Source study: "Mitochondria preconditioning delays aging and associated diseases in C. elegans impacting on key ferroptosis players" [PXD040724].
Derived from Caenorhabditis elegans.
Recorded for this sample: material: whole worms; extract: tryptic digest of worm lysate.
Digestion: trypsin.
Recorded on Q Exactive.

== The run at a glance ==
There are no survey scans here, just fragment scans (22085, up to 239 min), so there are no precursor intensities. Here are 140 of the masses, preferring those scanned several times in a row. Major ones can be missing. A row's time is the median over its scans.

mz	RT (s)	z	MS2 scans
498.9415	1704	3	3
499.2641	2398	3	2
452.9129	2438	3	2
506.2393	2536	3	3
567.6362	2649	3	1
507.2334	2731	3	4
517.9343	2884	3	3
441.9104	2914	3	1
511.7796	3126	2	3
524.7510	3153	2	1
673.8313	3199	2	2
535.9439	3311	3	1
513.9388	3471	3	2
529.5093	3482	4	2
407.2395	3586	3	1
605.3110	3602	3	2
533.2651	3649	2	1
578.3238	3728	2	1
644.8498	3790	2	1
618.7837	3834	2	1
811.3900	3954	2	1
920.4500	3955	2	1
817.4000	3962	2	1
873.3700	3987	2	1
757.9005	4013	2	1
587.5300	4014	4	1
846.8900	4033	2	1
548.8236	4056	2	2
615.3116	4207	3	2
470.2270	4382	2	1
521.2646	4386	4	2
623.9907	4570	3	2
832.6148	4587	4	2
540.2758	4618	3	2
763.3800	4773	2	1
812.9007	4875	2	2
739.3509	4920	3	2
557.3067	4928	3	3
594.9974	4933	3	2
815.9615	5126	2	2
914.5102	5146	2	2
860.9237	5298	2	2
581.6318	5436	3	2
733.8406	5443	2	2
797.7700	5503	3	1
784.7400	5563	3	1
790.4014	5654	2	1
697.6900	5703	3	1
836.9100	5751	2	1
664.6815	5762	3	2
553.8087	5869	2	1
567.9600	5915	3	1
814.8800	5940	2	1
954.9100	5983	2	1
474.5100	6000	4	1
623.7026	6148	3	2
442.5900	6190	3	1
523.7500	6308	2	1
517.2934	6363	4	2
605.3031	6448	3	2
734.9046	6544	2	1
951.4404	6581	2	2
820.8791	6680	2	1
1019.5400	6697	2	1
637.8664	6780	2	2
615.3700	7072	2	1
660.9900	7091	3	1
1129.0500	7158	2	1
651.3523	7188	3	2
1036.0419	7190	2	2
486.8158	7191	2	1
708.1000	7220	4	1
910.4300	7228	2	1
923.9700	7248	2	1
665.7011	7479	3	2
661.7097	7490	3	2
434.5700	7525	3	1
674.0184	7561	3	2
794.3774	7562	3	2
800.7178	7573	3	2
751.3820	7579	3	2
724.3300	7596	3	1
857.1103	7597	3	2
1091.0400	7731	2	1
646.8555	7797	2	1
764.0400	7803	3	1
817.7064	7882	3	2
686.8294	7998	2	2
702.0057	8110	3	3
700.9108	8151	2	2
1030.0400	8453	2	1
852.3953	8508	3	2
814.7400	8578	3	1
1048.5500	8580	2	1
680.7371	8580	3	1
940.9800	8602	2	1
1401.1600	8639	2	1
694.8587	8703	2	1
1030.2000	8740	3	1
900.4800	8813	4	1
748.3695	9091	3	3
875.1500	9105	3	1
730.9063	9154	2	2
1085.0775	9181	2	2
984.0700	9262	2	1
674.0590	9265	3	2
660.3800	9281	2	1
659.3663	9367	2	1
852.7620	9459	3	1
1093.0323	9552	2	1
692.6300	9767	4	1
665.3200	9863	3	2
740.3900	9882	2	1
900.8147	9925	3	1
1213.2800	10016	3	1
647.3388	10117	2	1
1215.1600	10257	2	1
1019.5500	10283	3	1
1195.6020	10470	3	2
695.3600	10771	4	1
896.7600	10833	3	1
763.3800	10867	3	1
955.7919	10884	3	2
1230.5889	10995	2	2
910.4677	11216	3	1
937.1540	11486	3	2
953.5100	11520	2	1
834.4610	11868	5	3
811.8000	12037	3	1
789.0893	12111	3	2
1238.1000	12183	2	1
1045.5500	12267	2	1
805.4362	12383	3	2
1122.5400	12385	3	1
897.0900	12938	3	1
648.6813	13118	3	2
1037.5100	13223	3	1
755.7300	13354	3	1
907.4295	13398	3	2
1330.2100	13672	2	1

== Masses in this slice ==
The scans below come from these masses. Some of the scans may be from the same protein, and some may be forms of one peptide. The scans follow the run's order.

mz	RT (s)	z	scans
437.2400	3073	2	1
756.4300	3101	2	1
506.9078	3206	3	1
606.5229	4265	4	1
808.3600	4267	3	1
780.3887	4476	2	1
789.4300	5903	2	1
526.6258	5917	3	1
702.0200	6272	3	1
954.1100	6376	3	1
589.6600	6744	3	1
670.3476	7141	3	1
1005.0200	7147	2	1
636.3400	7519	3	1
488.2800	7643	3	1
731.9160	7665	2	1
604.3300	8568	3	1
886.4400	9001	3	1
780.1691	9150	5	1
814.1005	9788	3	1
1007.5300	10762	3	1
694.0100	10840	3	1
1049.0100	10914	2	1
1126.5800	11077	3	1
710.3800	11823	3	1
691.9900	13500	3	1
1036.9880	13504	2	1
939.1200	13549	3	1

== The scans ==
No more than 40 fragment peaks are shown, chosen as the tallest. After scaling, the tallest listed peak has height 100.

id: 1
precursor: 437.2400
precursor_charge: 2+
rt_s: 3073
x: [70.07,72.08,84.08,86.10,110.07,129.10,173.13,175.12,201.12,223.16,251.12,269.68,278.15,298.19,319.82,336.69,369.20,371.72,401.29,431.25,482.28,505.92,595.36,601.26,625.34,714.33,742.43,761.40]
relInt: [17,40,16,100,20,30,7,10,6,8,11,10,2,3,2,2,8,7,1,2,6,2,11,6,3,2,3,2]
Peak labels: 175.12 [y1 +R], 401.29 [y3 +LI], 269.68 [y4²⁺ +H], 595.36 [y5 +G], 298.19 [y5²⁺], 742.43 [y6 +F], 371.72 [y6²⁺], 251.12 [a2], 86.10 [L/I immonium], 110.07 [H immonium]
Possible identities:
- MFGHLIR (strong, 90%)

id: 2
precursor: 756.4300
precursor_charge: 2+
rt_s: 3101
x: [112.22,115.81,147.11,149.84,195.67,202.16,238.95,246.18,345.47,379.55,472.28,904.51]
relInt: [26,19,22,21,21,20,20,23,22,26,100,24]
Peak labels: 147.11 [y1 +K], 246.18 [y2 +V], 472.28 [y4 +PE]
Possible identities:
- VLSDQKPSAIPEVK with an M+1 precursor (weak, 60%)

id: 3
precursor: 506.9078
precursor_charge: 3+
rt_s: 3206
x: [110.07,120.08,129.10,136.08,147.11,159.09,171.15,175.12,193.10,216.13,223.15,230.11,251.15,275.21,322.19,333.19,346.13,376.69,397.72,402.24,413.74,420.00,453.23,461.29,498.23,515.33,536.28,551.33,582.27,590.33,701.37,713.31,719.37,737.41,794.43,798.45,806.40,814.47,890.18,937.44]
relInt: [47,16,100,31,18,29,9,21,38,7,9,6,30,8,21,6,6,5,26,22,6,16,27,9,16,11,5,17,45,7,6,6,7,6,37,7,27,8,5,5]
Peak labels: 147.11 [y1 +K], 275.21 [y2 +K], 461.29 [y3 +W], 590.33 [y4 +E], 719.37 [y5 +E], 806.40 [y6 +S], 937.44 [y7 +M], 251.15 [b2 +HL], 322.19 [b3 +A], 453.23 [b4 +M], 582.27 [b5 +E], 713.31 [b6 +M], 129.10 [y1-H2O], 223.15 [a2], 346.13 [int SEE], 110.07 [H immonium], 159.09 [W immonium]
Possible identities:
- HLAMEMSEEWKK (very strong, 99%)

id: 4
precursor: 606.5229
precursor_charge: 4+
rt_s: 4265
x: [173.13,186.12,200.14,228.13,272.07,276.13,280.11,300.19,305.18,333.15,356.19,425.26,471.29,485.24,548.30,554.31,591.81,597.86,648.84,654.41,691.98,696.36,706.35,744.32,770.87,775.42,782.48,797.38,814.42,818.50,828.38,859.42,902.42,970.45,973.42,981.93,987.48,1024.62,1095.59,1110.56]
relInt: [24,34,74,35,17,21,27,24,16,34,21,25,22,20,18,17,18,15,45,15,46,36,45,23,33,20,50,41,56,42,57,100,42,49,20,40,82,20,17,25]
Peak labels: 425.26 [y3 +HLR], 554.31 [y4 +E], 797.38 [y6 +NE], 1095.59 [y9 +GKL], 548.30 [y9²⁺], 591.81 [y10²⁺ +S], 648.84 [y11²⁺ +N], 706.35 [y12²⁺ +D], 770.87 [y13²⁺ +E], 828.38 [y14²⁺ +D], 981.93 [y16²⁺ +C(+57.02)F], 333.15 [b3 +NAF], 973.42 [y16-NH3²⁺]
Possible identities:
- NAFQC(+57.02)FDEDNSGKLNEEHLR (very strong, 99%)

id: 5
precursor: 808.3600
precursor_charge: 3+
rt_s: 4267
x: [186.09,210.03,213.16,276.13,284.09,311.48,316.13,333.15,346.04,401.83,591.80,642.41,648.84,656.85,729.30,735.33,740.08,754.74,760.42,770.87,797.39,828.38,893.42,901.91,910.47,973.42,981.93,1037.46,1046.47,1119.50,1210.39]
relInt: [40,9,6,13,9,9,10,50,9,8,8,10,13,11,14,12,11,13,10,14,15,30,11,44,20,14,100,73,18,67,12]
Same neutral mass as scan 4, at another charge and at about the same time. The peaks in common include that scan's b3, y6, y11²⁺, y13²⁺, y14²⁺ and y16²⁺.
Peak labels: 797.39 [y6], 910.47 [y7 +L], 648.84 [y11²⁺], 770.87 [y13²⁺ +ED], 828.38 [y14²⁺ +D], 901.91 [y15²⁺ +F], 981.93 [y16²⁺ +C(+57.02)], 1119.50 [y18²⁺ +FQ], 186.09 [b2 +NA], 333.15 [b3 +F], 973.42 [y16-NH3²⁺], 1037.46 [y17-NH3²⁺], 316.13 [b3-NH3], 276.13 [int FQ]
Possible identities:
- NAFQC(+57.02)FDEDNSGKLNEEHLR (strong, 90%)

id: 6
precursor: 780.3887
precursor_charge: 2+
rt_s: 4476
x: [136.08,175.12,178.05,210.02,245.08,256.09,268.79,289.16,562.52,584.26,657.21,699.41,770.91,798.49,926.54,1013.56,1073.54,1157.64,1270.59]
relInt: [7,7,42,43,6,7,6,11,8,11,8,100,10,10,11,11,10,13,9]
Peak labels: 175.12 [y1 +R], 289.16 [y2 +N], 699.41 [y6], 798.49 [y7 +V], 926.54 [y8 +Q], 1013.56 [y9 +S], 1157.64 [y11 +SG], 256.09 [b3-H2O], 245.08 [int DE]
Possible identities:
- GTDESGSQVPSILNR (very strong, 99%)

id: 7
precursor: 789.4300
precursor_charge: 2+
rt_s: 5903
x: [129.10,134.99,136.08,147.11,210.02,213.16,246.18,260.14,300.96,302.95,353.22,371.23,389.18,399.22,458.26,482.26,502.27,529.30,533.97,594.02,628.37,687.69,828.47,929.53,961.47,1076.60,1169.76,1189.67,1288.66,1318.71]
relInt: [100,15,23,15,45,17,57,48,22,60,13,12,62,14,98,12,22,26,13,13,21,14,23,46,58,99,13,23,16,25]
Peak labels: 147.11 [y1 +K], 246.18 [y2 +V], 458.26 [y4 +PD], 529.30 [y5 +A], 628.37 [y6 +V], 371.23 [y7²⁺ +I], 828.47 [y8 +S], 929.53 [y9 +T], 1076.60 [y10 +F], 1189.67 [y11 +I], 1318.71 [y12 +E], 260.14 [b2 +MK], 389.18 [b3 +E], 502.27 [b4 +I], 129.10 [y1-H2O], 213.16 [int IV]
Possible identities:
- MKEIFTSIVAPDVK (very strong, 99%)

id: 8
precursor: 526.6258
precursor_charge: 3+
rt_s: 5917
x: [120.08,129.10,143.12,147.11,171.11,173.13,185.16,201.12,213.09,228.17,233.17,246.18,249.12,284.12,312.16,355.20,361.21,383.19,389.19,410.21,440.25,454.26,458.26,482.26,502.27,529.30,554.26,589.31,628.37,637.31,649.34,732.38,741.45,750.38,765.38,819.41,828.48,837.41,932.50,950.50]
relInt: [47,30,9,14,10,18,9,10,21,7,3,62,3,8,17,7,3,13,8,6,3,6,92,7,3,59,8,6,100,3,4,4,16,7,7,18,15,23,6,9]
The same neutral mass as scan 7, in a different charge state and at about the same time. Shared peaks include scan 7's b3, b4, y1, y2, y4, y5, y6 and y8.
Peak labels: 147.11 [y1 +K], 246.18 [y2 +V], 361.21 [y3 +D], 458.26 [y4 +P], 529.30 [y5 +A], 628.37 [y6 +V], 741.45 [y7 +I], 828.48 [y8 +S], 389.19 [b3 +MKE], 502.27 [b4 +I], 649.34 [b5 +F], 750.38 [b6 +T], 837.41 [b7 +S], 950.50 [b8 +I], 129.10 [y1-H2O], 228.17 [y2-H2O], 440.25 [y4-H2O], 732.38 [b6-H2O], 819.41 [b7-H2O], 410.21 [b7-H2O²⁺], 932.50 [b8-H2O], 143.12 [int VA-CO], 171.11 [int VA], 173.13 [int SI-CO], 201.12 [int SI], 213.09 [int PD], 249.12 [int FT], 284.12 [int APD], 312.16 [int PDV], 383.19 [int VAPD], 120.08 [F immonium]
Possible identities:
- MKEIFTSIVAPDVK (very strong, 99%)

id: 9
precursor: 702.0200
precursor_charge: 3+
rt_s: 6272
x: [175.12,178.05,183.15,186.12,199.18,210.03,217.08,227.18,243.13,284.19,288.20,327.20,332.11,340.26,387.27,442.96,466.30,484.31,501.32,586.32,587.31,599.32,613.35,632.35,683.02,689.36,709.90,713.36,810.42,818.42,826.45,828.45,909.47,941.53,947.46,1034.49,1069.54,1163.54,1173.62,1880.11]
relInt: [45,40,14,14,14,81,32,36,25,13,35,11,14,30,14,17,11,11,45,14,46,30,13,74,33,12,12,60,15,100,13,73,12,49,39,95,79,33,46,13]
Peak labels: 175.12 [y1 +R], 288.20 [y2 +L], 387.27 [y3 +V], 501.32 [y4 +N], 632.35 [y5 +M], 818.42 [y7 +DA], 947.46 [y8 +E], 1034.49 [y9 +S], 1163.54 [y10 +E], 484.31 [b4], 613.35 [b5 +E], 828.45 [b7 +SQ], 941.53 [b8 +L], 466.30 [b4-H2O], 199.18 [int LL-CO], 217.08 [int ES], 227.18 [int LL], 243.13 [int LE], 327.20 [int NVL], 332.11 [int SED]
Possible identities:
- KLLEESQLESEDAMNVLR (strong, 90%)

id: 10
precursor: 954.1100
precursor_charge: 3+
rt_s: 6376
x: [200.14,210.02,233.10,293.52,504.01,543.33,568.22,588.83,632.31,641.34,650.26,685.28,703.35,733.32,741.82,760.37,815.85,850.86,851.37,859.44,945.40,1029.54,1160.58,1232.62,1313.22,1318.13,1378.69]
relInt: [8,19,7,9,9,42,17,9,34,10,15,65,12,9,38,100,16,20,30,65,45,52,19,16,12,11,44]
Peak labels: 632.31 [y6], 703.35 [y7 +A], 760.37 [y8 +G], 859.44 [y9 +V], 1029.54 [y11 +GL], 1160.58 [y12 +M], 1378.69 [y14 +FA], 685.28 [b13²⁺], 741.82 [b14²⁺ +I], 850.86 [b16²⁺ +FA], 851.37 [b16²⁺ 13C]
Possible identities:
- FSHDSDADTAHNAIFAMGLVGAGTNNAR (strong, 90%)

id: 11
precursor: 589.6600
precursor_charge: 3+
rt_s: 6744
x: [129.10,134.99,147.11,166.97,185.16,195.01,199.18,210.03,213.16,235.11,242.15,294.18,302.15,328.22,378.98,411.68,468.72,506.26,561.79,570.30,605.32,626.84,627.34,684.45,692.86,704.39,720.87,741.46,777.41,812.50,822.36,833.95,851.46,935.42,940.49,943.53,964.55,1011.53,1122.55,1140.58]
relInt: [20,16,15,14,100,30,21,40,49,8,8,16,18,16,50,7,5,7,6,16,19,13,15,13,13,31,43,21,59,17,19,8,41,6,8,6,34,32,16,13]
Peak labels: 147.11 [y1 +K], 294.18 [y2 +F], 940.49 [y7], 1011.53 [y8 +A], 506.26 [y8²⁺], 570.30 [y9²⁺ +Q], 626.84 [y10²⁺ +I], 720.87 [y12²⁺ +GM], 777.41 [y13²⁺ +L], 833.95 [y14²⁺ +L], 213.16 [b2 +VL], 129.10 [y1-H2O], 1122.55 [y9-NH3], 561.79 [y9-NH3²⁺], 185.16 [a2], 242.15 [int IQ], 302.15 [int LGM], 627.34 [y10²⁺ 13C]
Possible identities:
- VLLGMIQANKEQFFK with an M+1 precursor (very strong, 99%)

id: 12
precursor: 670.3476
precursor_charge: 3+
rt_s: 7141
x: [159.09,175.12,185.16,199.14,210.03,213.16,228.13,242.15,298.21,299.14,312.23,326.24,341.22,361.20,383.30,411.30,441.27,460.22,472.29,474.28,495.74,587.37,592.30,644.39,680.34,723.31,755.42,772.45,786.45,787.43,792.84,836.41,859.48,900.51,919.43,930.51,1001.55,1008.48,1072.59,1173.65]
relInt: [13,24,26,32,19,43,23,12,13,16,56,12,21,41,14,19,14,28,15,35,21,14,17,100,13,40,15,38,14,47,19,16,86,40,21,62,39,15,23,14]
Peak labels: 175.12 [y1 +R], 361.20 [y2 +W], 474.28 [y3 +I], 587.37 [y4 +L], 644.39 [y5 +G], 772.45 [y6 +Q], 859.48 [y7 +S], 930.51 [y8 +A], 1001.55 [y9 +A], 1072.59 [y10 +A], 1173.65 [y11 +T], 723.31 [b6], 1008.48 [b9 +LTA], 755.42 [y6-NH3], 919.43 [b8-H2O], 460.22 [b8-H2O²⁺], 495.74 [b9-H2O²⁺], 159.09 [W immonium]
Possible identities:
- NKEYGMLTAAASQGLIWR (very strong, 99%)

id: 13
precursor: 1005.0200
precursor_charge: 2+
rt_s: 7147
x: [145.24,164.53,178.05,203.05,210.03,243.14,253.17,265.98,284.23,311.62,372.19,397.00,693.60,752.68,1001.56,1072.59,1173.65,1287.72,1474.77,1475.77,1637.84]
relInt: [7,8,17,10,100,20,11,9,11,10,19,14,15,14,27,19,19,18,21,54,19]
The same neutral mass as scan 12, at another charge and at about the same time. Recurring here: scan 12's y9, y10 and y11.
Peak labels: 1001.56 [y9], 1072.59 [y10 +A], 1173.65 [y11 +T], 1474.77 [y14 +GML], 1637.84 [y15 +Y], 243.14 [b2 +NK], 372.19 [b3 +E]
Possible identities:
- NKEYGMLTAAASQGLIWR (strong, 90%)

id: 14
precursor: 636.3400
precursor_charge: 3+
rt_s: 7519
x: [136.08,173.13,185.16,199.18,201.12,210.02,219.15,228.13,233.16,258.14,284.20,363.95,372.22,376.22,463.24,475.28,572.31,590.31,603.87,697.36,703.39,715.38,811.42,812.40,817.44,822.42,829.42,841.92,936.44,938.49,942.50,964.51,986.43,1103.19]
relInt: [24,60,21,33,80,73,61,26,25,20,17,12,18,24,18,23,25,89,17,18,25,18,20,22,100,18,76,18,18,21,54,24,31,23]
Peak labels: 376.22 [y3 +TQK], 475.28 [y4 +V], 590.31 [y5 +D], 703.39 [y6 +I], 817.44 [y7 +N], 964.51 [y8 +F], 201.12 [b2 +SI], 715.38 [b6], 829.42 [b7 +N], 942.50 [b8 +L], 258.14 [y2-NH3], 572.31 [y5-H2O], 697.36 [b6-H2O], 812.40 [b7-NH3], 463.24 [b8-NH3²⁺], 173.13 [a2], 228.13 [int LN], 136.08 [Y immonium]
Possible identities:
- SIYHTLNLFNIDVTQK with an M+1 precursor (very strong, 99%)

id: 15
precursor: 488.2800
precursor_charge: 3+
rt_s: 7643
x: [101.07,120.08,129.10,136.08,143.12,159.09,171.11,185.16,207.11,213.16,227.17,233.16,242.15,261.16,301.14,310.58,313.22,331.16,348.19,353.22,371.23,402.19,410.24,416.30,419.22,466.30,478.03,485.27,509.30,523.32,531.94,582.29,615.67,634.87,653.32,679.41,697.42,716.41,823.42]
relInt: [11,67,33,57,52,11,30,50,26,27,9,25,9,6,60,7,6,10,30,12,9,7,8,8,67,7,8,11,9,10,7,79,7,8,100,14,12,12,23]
Peak labels: 348.19 [y3 +NSK], 419.22 [y4 +A], 582.29 [y5 +Y], 653.32 [y6 +A], 823.42 [y8 +GL], 697.42 [b8], 331.16 [y3-NH3], 402.19 [y4-NH3], 509.30 [b6-H2O], 679.41 [b8-H2O], 129.10 [a2], 143.12 [int LG-CO], 171.11 [int LG], 227.17 [int IL], 242.15 [int GLA], 371.23 [int GSIL], 136.08 [Y immonium]
Possible identities:
- VGSILGLGLAYANSK (strong, 90%)

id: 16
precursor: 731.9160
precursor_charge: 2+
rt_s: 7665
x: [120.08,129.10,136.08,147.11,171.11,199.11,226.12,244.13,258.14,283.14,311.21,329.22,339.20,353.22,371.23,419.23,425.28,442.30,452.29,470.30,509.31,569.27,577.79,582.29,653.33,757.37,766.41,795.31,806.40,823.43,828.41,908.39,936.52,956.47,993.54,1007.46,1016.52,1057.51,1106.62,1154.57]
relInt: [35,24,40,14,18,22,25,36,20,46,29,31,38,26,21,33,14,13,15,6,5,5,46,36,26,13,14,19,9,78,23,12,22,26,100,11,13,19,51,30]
The same neutral mass as scan 15, in a different charge state and at about the same time. Recurring here: that scan's y4, y5, y6 and y8.
Peak labels: 147.11 [y1 +K], 419.23 [y4 +ANS], 582.29 [y5 +Y], 653.33 [y6 +A], 766.41 [y7 +L], 823.43 [y8 +G], 936.52 [y9 +L], 993.54 [y10 +G], 1106.62 [y11 +L], 244.13 [b3 +VGS], 470.30 [b5 +IL], 806.40 [y8-NH3], 226.12 [b3-H2O], 339.20 [b4-H2O], 452.29 [b5-H2O], 509.31 [b6-H2O], 129.10 [a2], 442.30 [a5], 171.11 [int LG], 258.14 [int GSI], 371.23 [int GSIL], 136.08 [Y immonium]
Possible identities:
- VGSILGLGLAYANSK (very strong, 99%)
Probably co-isolated: YFPTQAMNFAFK (2+, m/z 732.85): 757.37 [y6], 828.41 [y7], 956.47 [y8], 1057.51 [y9], 1154.57 [y10]

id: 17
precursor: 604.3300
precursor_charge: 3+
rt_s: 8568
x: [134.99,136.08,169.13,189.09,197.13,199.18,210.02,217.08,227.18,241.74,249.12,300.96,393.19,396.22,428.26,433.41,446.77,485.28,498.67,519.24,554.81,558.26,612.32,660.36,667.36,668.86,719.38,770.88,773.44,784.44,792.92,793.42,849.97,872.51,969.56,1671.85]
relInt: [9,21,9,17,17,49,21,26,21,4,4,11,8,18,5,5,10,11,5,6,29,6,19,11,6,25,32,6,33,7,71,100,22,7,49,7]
Peak labels: 660.36 [y6], 773.44 [y7 +L], 872.51 [y8 +V], 969.56 [y9 +P], 485.28 [y9²⁺], 217.08 [b2 +SE], 558.26 [b5 +MPL], 189.09 [a2], 396.22 [int PLGQ]
Possible identities:
- SEMPLGQVPVLEIDGVK (strong, 90%)

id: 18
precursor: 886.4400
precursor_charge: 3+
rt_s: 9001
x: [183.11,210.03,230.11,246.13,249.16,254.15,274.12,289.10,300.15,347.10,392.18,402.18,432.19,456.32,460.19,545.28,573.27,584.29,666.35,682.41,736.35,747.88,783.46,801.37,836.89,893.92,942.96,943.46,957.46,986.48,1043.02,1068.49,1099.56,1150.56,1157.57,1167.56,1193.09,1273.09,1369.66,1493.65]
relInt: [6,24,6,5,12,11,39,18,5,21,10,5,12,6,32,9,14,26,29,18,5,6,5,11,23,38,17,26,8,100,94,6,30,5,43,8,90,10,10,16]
Peak labels: 666.35 [y5], 1167.56 [y9], 584.29 [y9²⁺], 801.37 [y13²⁺], 836.89 [y14²⁺ +A], 942.96 [y16²⁺ +VL], 986.48 [y17²⁺ +S], 1043.02 [y18²⁺ +I], 1099.56 [y19²⁺ +I], 274.12 [b2 +LC(+57.02)], 460.19 [b4 +AD], 573.27 [b5 +I], 1150.56 [y9-NH3], 246.13 [a2], 432.19 [a4], 545.28 [a5], 300.15 [int ADI], 347.10 [int C(+57.02)AD], 943.46 [y16²⁺ 13C]
Possible identities:
- LC(+57.02)ADIISVLAMTSDERTDTINYR (strong, 90%)

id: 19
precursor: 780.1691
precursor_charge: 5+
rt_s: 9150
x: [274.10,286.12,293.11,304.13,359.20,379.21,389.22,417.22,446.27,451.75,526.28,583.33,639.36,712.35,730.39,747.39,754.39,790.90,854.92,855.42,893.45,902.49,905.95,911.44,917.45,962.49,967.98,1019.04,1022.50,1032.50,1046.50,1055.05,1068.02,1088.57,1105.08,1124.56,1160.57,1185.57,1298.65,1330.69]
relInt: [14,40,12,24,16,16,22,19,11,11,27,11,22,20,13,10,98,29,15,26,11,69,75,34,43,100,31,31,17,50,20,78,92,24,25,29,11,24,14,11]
Peak labels: 446.27 [y4], 583.33 [y5 +H], 730.39 [y6 +F], 893.45 [y7 +Y], 1022.50 [y8 +E], 1185.57 [y9 +Y], 1298.65 [y10 +L], 911.44 [y15²⁺], 967.98 [y16²⁺ +L], 1032.50 [y17²⁺ +E], 1068.02 [y18²⁺ +A], 712.35 [y18³⁺], 1124.56 [y19²⁺ +L], 379.21 [b3 +HQI], 526.28 [b4 +F], 639.36 [b5 +L], 754.39 [b6 +D], 917.45 [b7 +Y], 1046.50 [b8 +E], 274.10 [int EGS], 293.11 [int YE]
Possible identities:
- HQIFLDYEGSADSDALAELNSNAHLYEYFHSLAR (very strong, 99%)

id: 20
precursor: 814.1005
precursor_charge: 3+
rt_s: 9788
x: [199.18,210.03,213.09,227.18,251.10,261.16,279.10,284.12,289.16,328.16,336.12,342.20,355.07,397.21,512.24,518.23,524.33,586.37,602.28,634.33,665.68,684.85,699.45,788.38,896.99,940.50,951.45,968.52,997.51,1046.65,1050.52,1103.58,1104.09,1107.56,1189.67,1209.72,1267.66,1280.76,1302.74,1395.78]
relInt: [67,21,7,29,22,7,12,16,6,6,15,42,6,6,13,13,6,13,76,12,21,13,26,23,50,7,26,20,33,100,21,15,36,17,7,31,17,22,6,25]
Peak labels: 289.16 [y2 +NR], 586.37 [y5 +ALI], 699.45 [y6 +L], 1046.65 [y9 +PHI], 1209.72 [y10 +Y], 1280.76 [y11 +A], 1395.78 [y12 +D], 968.52 [y18²⁺], 1107.56 [y20²⁺ +DY], 227.18 [b2 +LI], 342.20 [b3 +D], 199.18 [a2], 213.09 [int PD], 251.10 [int DY-CO], 279.10 [int DY], 284.12 [int PDA], 336.12 [int DYG], 397.21 [int PDAL], 512.24 [int PDALD]
Possible identities:
- LIDYGSPDALDAYPHILALINR (strong, 90%)

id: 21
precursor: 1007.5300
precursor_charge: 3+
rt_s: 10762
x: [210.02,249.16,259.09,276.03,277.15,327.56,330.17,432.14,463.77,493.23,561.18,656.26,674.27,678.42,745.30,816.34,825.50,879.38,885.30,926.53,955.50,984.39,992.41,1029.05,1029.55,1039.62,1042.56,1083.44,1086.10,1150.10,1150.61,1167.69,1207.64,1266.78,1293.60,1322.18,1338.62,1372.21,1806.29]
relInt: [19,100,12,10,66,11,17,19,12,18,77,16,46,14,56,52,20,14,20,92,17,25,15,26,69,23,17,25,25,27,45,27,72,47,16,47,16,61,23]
Peak labels: 926.53 [y8], 463.77 [y8²⁺], 1039.62 [y9 +L], 1167.69 [y10 +K], 1266.78 [y11 +V], 825.50 [y14²⁺ +FHV], 1029.05 [y17²⁺ +YED], 1150.10 [y19²⁺ +EL], 1207.64 [y20²⁺ +D], 1372.21 [y23²⁺ +TDI], 277.15 [b2 +YL], 493.23 [b4 +TD], 249.16 [a2], 330.17 [int LTD], 1029.55 [y17²⁺ 13C], 1150.61 [y19²⁺ 13C]
Possible identities:
- YLTDIDELYEDFHVVKLPLLEAEVR with an M+1 precursor (strong, 90%)

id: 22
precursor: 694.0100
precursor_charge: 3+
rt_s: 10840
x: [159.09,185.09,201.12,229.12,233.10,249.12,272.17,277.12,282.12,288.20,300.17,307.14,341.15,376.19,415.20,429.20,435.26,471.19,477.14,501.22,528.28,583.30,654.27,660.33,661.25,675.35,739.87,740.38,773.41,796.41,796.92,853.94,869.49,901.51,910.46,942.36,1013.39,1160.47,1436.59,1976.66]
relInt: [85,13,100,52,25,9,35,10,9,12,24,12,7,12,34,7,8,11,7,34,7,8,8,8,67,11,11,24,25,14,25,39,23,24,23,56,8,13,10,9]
Peak labels: 288.20 [y2 +LR], 660.33 [y5 +ENE], 773.41 [y6 +L], 901.51 [y7 +K], 675.35 [y11²⁺], 739.87 [y12²⁺ +E], 796.41 [y13²⁺ +L], 853.94 [y14²⁺ +D], 910.46 [y15²⁺ +I], 471.19 [b4-H2O], 233.10 [a2], 429.20 [int DLEA], 796.92 [y13²⁺ 13C]
Possible identities:
- EMIDLEATFEKLENELR (very strong, 99%)

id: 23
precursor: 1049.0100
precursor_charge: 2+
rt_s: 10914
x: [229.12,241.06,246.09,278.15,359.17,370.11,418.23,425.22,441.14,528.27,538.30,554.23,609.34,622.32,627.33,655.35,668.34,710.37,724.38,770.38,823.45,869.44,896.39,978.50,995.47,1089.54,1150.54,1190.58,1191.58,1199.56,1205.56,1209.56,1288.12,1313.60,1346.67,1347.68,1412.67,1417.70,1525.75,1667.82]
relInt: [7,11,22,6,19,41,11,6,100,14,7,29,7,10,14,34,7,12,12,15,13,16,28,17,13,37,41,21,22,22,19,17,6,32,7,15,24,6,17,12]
Peak labels: 418.23 [y4], 622.32 [y6 +GF], 896.39 [y8 +NC(+57.02)], 995.47 [y9 +V], 1199.56 [y11 +GF], 1313.60 [y12 +N], 1412.67 [y13 +V], 1525.75 [y14 +L], 1667.82 [y16 +AA], 246.09 [b2 +MN], 359.17 [b3 +L], 668.34 [b7-NH3]
Possible identities:
- MNLAAALVNGFVNC(+57.02)GFGVDK (strong, 90%)

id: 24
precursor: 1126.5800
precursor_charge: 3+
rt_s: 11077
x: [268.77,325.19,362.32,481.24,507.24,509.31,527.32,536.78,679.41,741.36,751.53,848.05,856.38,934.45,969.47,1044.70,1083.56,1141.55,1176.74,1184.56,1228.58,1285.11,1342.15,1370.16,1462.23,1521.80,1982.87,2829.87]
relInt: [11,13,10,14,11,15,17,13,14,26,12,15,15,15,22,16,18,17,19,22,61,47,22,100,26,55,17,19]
Peak labels: 741.36 [y6], 856.38 [y7 +D], 969.47 [y8 +L], 1521.80 [y14], 934.45 [y17²⁺ +AC(+57.02)D], 1184.56 [y22²⁺], 527.32 [b6], 325.19 [b4-H2O], 509.31 [b6-H2O], 679.41 [b8-H2O]
Possible identities:
- AGTLLAIGIISSGIQDAC(+57.02)DPASALLLDHVQSDR (weak, 60%)

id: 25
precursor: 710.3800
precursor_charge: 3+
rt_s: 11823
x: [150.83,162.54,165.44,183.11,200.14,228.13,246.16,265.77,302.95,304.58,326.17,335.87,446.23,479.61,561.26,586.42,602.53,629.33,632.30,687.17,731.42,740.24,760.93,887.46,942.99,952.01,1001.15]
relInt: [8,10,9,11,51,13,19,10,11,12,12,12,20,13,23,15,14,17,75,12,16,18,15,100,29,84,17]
Peak labels: 246.16 [y2 +AR], 446.23 [y4 +AE], 561.26 [y5 +D], 228.13 [b2 +NL], 632.30 [b5 +QFE], 942.99 [y17-NH3²⁺], 200.14 [a2]
Possible identities:
- NLQFEIDRLIAALADAEAR (strong, 90%)

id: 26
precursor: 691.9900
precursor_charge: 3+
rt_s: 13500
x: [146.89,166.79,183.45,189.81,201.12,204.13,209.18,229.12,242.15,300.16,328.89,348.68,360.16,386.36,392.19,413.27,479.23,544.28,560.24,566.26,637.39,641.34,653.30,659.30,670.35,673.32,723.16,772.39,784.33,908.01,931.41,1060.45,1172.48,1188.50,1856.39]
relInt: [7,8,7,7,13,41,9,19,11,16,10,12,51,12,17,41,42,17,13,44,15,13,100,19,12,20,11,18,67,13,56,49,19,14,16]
Peak labels: 204.13 [y2 +GK], 392.19 [y4 +GM], 479.23 [y5 +S], 566.26 [y6 +S], 653.30 [y7 +S], 784.33 [y8 +M], 931.41 [y9 +F], 1060.45 [y10 +E], 1188.50 [y11 +Q], 229.12 [b2 +LD], 360.16 [b3 +M], 544.28 [b5 +IA], 673.32 [b6 +E], 772.39 [b7 +V], 201.12 [a2], 242.15 [int IQ], 300.16 [int AEV]
Possible identities:
- LDMIAEVIQEFMSSSGMGK with an M+1 precursor (very strong, 98%)

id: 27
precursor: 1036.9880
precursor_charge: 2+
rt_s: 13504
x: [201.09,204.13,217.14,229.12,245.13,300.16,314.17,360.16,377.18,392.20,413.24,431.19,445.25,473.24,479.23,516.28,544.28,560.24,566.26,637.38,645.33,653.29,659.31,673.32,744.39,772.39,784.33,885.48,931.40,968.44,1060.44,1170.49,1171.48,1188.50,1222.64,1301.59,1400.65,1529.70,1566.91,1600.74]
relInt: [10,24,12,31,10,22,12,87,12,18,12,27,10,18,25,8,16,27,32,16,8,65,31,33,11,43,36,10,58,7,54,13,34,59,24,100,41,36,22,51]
Peak labels: 204.13 [y2 +GK], 392.20 [y4 +GM], 479.23 [y5 +S], 566.26 [y6 +S], 653.29 [y7 +S], 784.33 [y8 +M], 931.40 [y9 +F], 1060.44 [y10 +E], 1188.50 [y11 +Q], 1301.59 [y12 +I], 1400.65 [y13 +V], 1529.70 [y14 +E], 1600.74 [y15 +A], 229.12 [b2 +LD], 360.16 [b3 +M], 473.24 [b4 +I], 544.28 [b5 +A], 673.32 [b6 +E], 772.39 [b7 +V], 885.48 [b8 +I], 1170.49 [y11-H2O], 1171.48 [y11-NH3], 445.25 [a4], 516.28 [a5], 645.33 [a6], 744.39 [a7], 201.09 [int AE], 217.14 [int MI-CO], 245.13 [int MI], 300.16 [int AEV], 314.17 [int IAE], 413.24 [int IAEV], 431.19 [int DMIA]
Possible identities:
- LDMIAEVIQEFMSSSGMGK (very strong, 99%)

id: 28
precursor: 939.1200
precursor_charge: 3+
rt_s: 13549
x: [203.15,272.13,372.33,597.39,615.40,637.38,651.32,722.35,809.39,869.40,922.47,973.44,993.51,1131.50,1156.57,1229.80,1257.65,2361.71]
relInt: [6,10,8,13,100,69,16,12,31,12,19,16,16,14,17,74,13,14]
Peak labels: 651.32 [y5], 722.35 [y6 +A], 809.39 [y7 +S], 922.47 [y8 +L], 993.51 [y9 +A], 1156.57 [y10 +Y], 1257.65 [y11 +T], 272.13 [b3 +VDG], 1131.50 [b11]
Possible identities:
- VDGSSIQSEEVWAGITYALSAMMIEK (strong, 90%)

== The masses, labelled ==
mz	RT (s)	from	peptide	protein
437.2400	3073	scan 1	MFGHLIR	rpn-1
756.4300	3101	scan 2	VLSDQKPSAIPEVK with an M+1 precursor (uncertain)	rpn-1, if the peptide is right
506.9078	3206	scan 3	HLAMEMSEEWKK	rpn-1
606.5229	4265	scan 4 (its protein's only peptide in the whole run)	NAFQC(+57.02)FDEDNSGKLNEEHLR	mlc-4 (rests on one peptide)
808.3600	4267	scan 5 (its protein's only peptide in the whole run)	NAFQC(+57.02)FDEDNSGKLNEEHLR	mlc-4 (rests on one peptide)
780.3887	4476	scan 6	GTDESGSQVPSILNR	unc-32
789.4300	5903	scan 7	MKEIFTSIVAPDVK	rpn-1
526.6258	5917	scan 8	MKEIFTSIVAPDVK	rpn-1
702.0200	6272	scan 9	KLLEESQLESEDAMNVLR	unc-15
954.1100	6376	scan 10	FSHDSDADTAHNAIFAMGLVGAGTNNAR	rpn-1
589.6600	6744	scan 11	VLLGMIQANKEQFFK with an M+1 precursor	gst-36
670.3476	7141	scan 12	NKEYGMLTAAASQGLIWR	rpn-1
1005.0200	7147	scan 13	NKEYGMLTAAASQGLIWR	rpn-1
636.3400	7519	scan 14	SIYHTLNLFNIDVTQK with an M+1 precursor	unc-32
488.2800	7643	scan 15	VGSILGLGLAYANSK	rpn-1
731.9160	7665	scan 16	VGSILGLGLAYANSK	rpn-1
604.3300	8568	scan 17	SEMPLGQVPVLEIDGVK	gst-36
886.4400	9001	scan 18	LC(+57.02)ADIISVLAMTSDERTDTINYR	rpn-1
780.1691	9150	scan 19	HQIFLDYEGSADSDALAELNSNAHLYEYFHSLAR	rpn-1
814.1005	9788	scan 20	LIDYGSPDALDAYPHILALINR	gst-36
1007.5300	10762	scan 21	YLTDIDELYEDFHVVKLPLLEAEVR with an M+1 precursor	-
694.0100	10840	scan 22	EMIDLEATFEKLENELR	unc-32
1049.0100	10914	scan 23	MNLAAALVNGFVNC(+57.02)GFGVDK	rpn-1
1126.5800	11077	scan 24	AGTLLAIGIISSGIQDAC(+57.02)DPASALLLDHVQSDR (uncertain)	rpn-1, if the peptide is right
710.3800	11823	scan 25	NLQFEIDRLIAALADAEAR	unc-15
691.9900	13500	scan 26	LDMIAEVIQEFMSSSGMGK with an M+1 precursor	gst-36
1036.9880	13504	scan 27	LDMIAEVIQEFMSSSGMGK	gst-36
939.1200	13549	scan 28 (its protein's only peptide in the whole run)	VDGSSIQSEEVWAGITYALSAMMIEK	Non-lysosomal glucosylceramidase (O01893) (rests on one peptide)

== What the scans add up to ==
- Scans 1, 3, 7, 8, 10, 12, 13, 15, 16, 18, 19 and 23: 9 peptides of 26S proteasome non-ATPase regulatory subunit 2 (rpn-1, Q9GZH5). These scans cover residues 94-107, 109-131, 149-160, 288-321, 356-375, 390-407, 467-481, 733-739 and 772-799 of its 981 residues. Scans 2 and 24 may belong here too.
- Scans 6, 14 and 22: 3 peptides of V-type proton ATPase 116 kDa subunit a 1 (unc-32, P30628). These scans cover residues 105-121, 338-353 and 376-390 of its 905 residues.
- Scans 9 and 25: 2 peptides of Paramyosin (unc-15, P10567). These scans cover residues 103-120 and 516-534 of its 872 residues.
- Scans 11, 17, 20, 26 and 27: 4 peptides of Probable glutathione S-transferase gst-36 (gst-36, Q09607). These scans cover residues 44-60, 88-106, 110-124 and 170-191 of its 210 residues.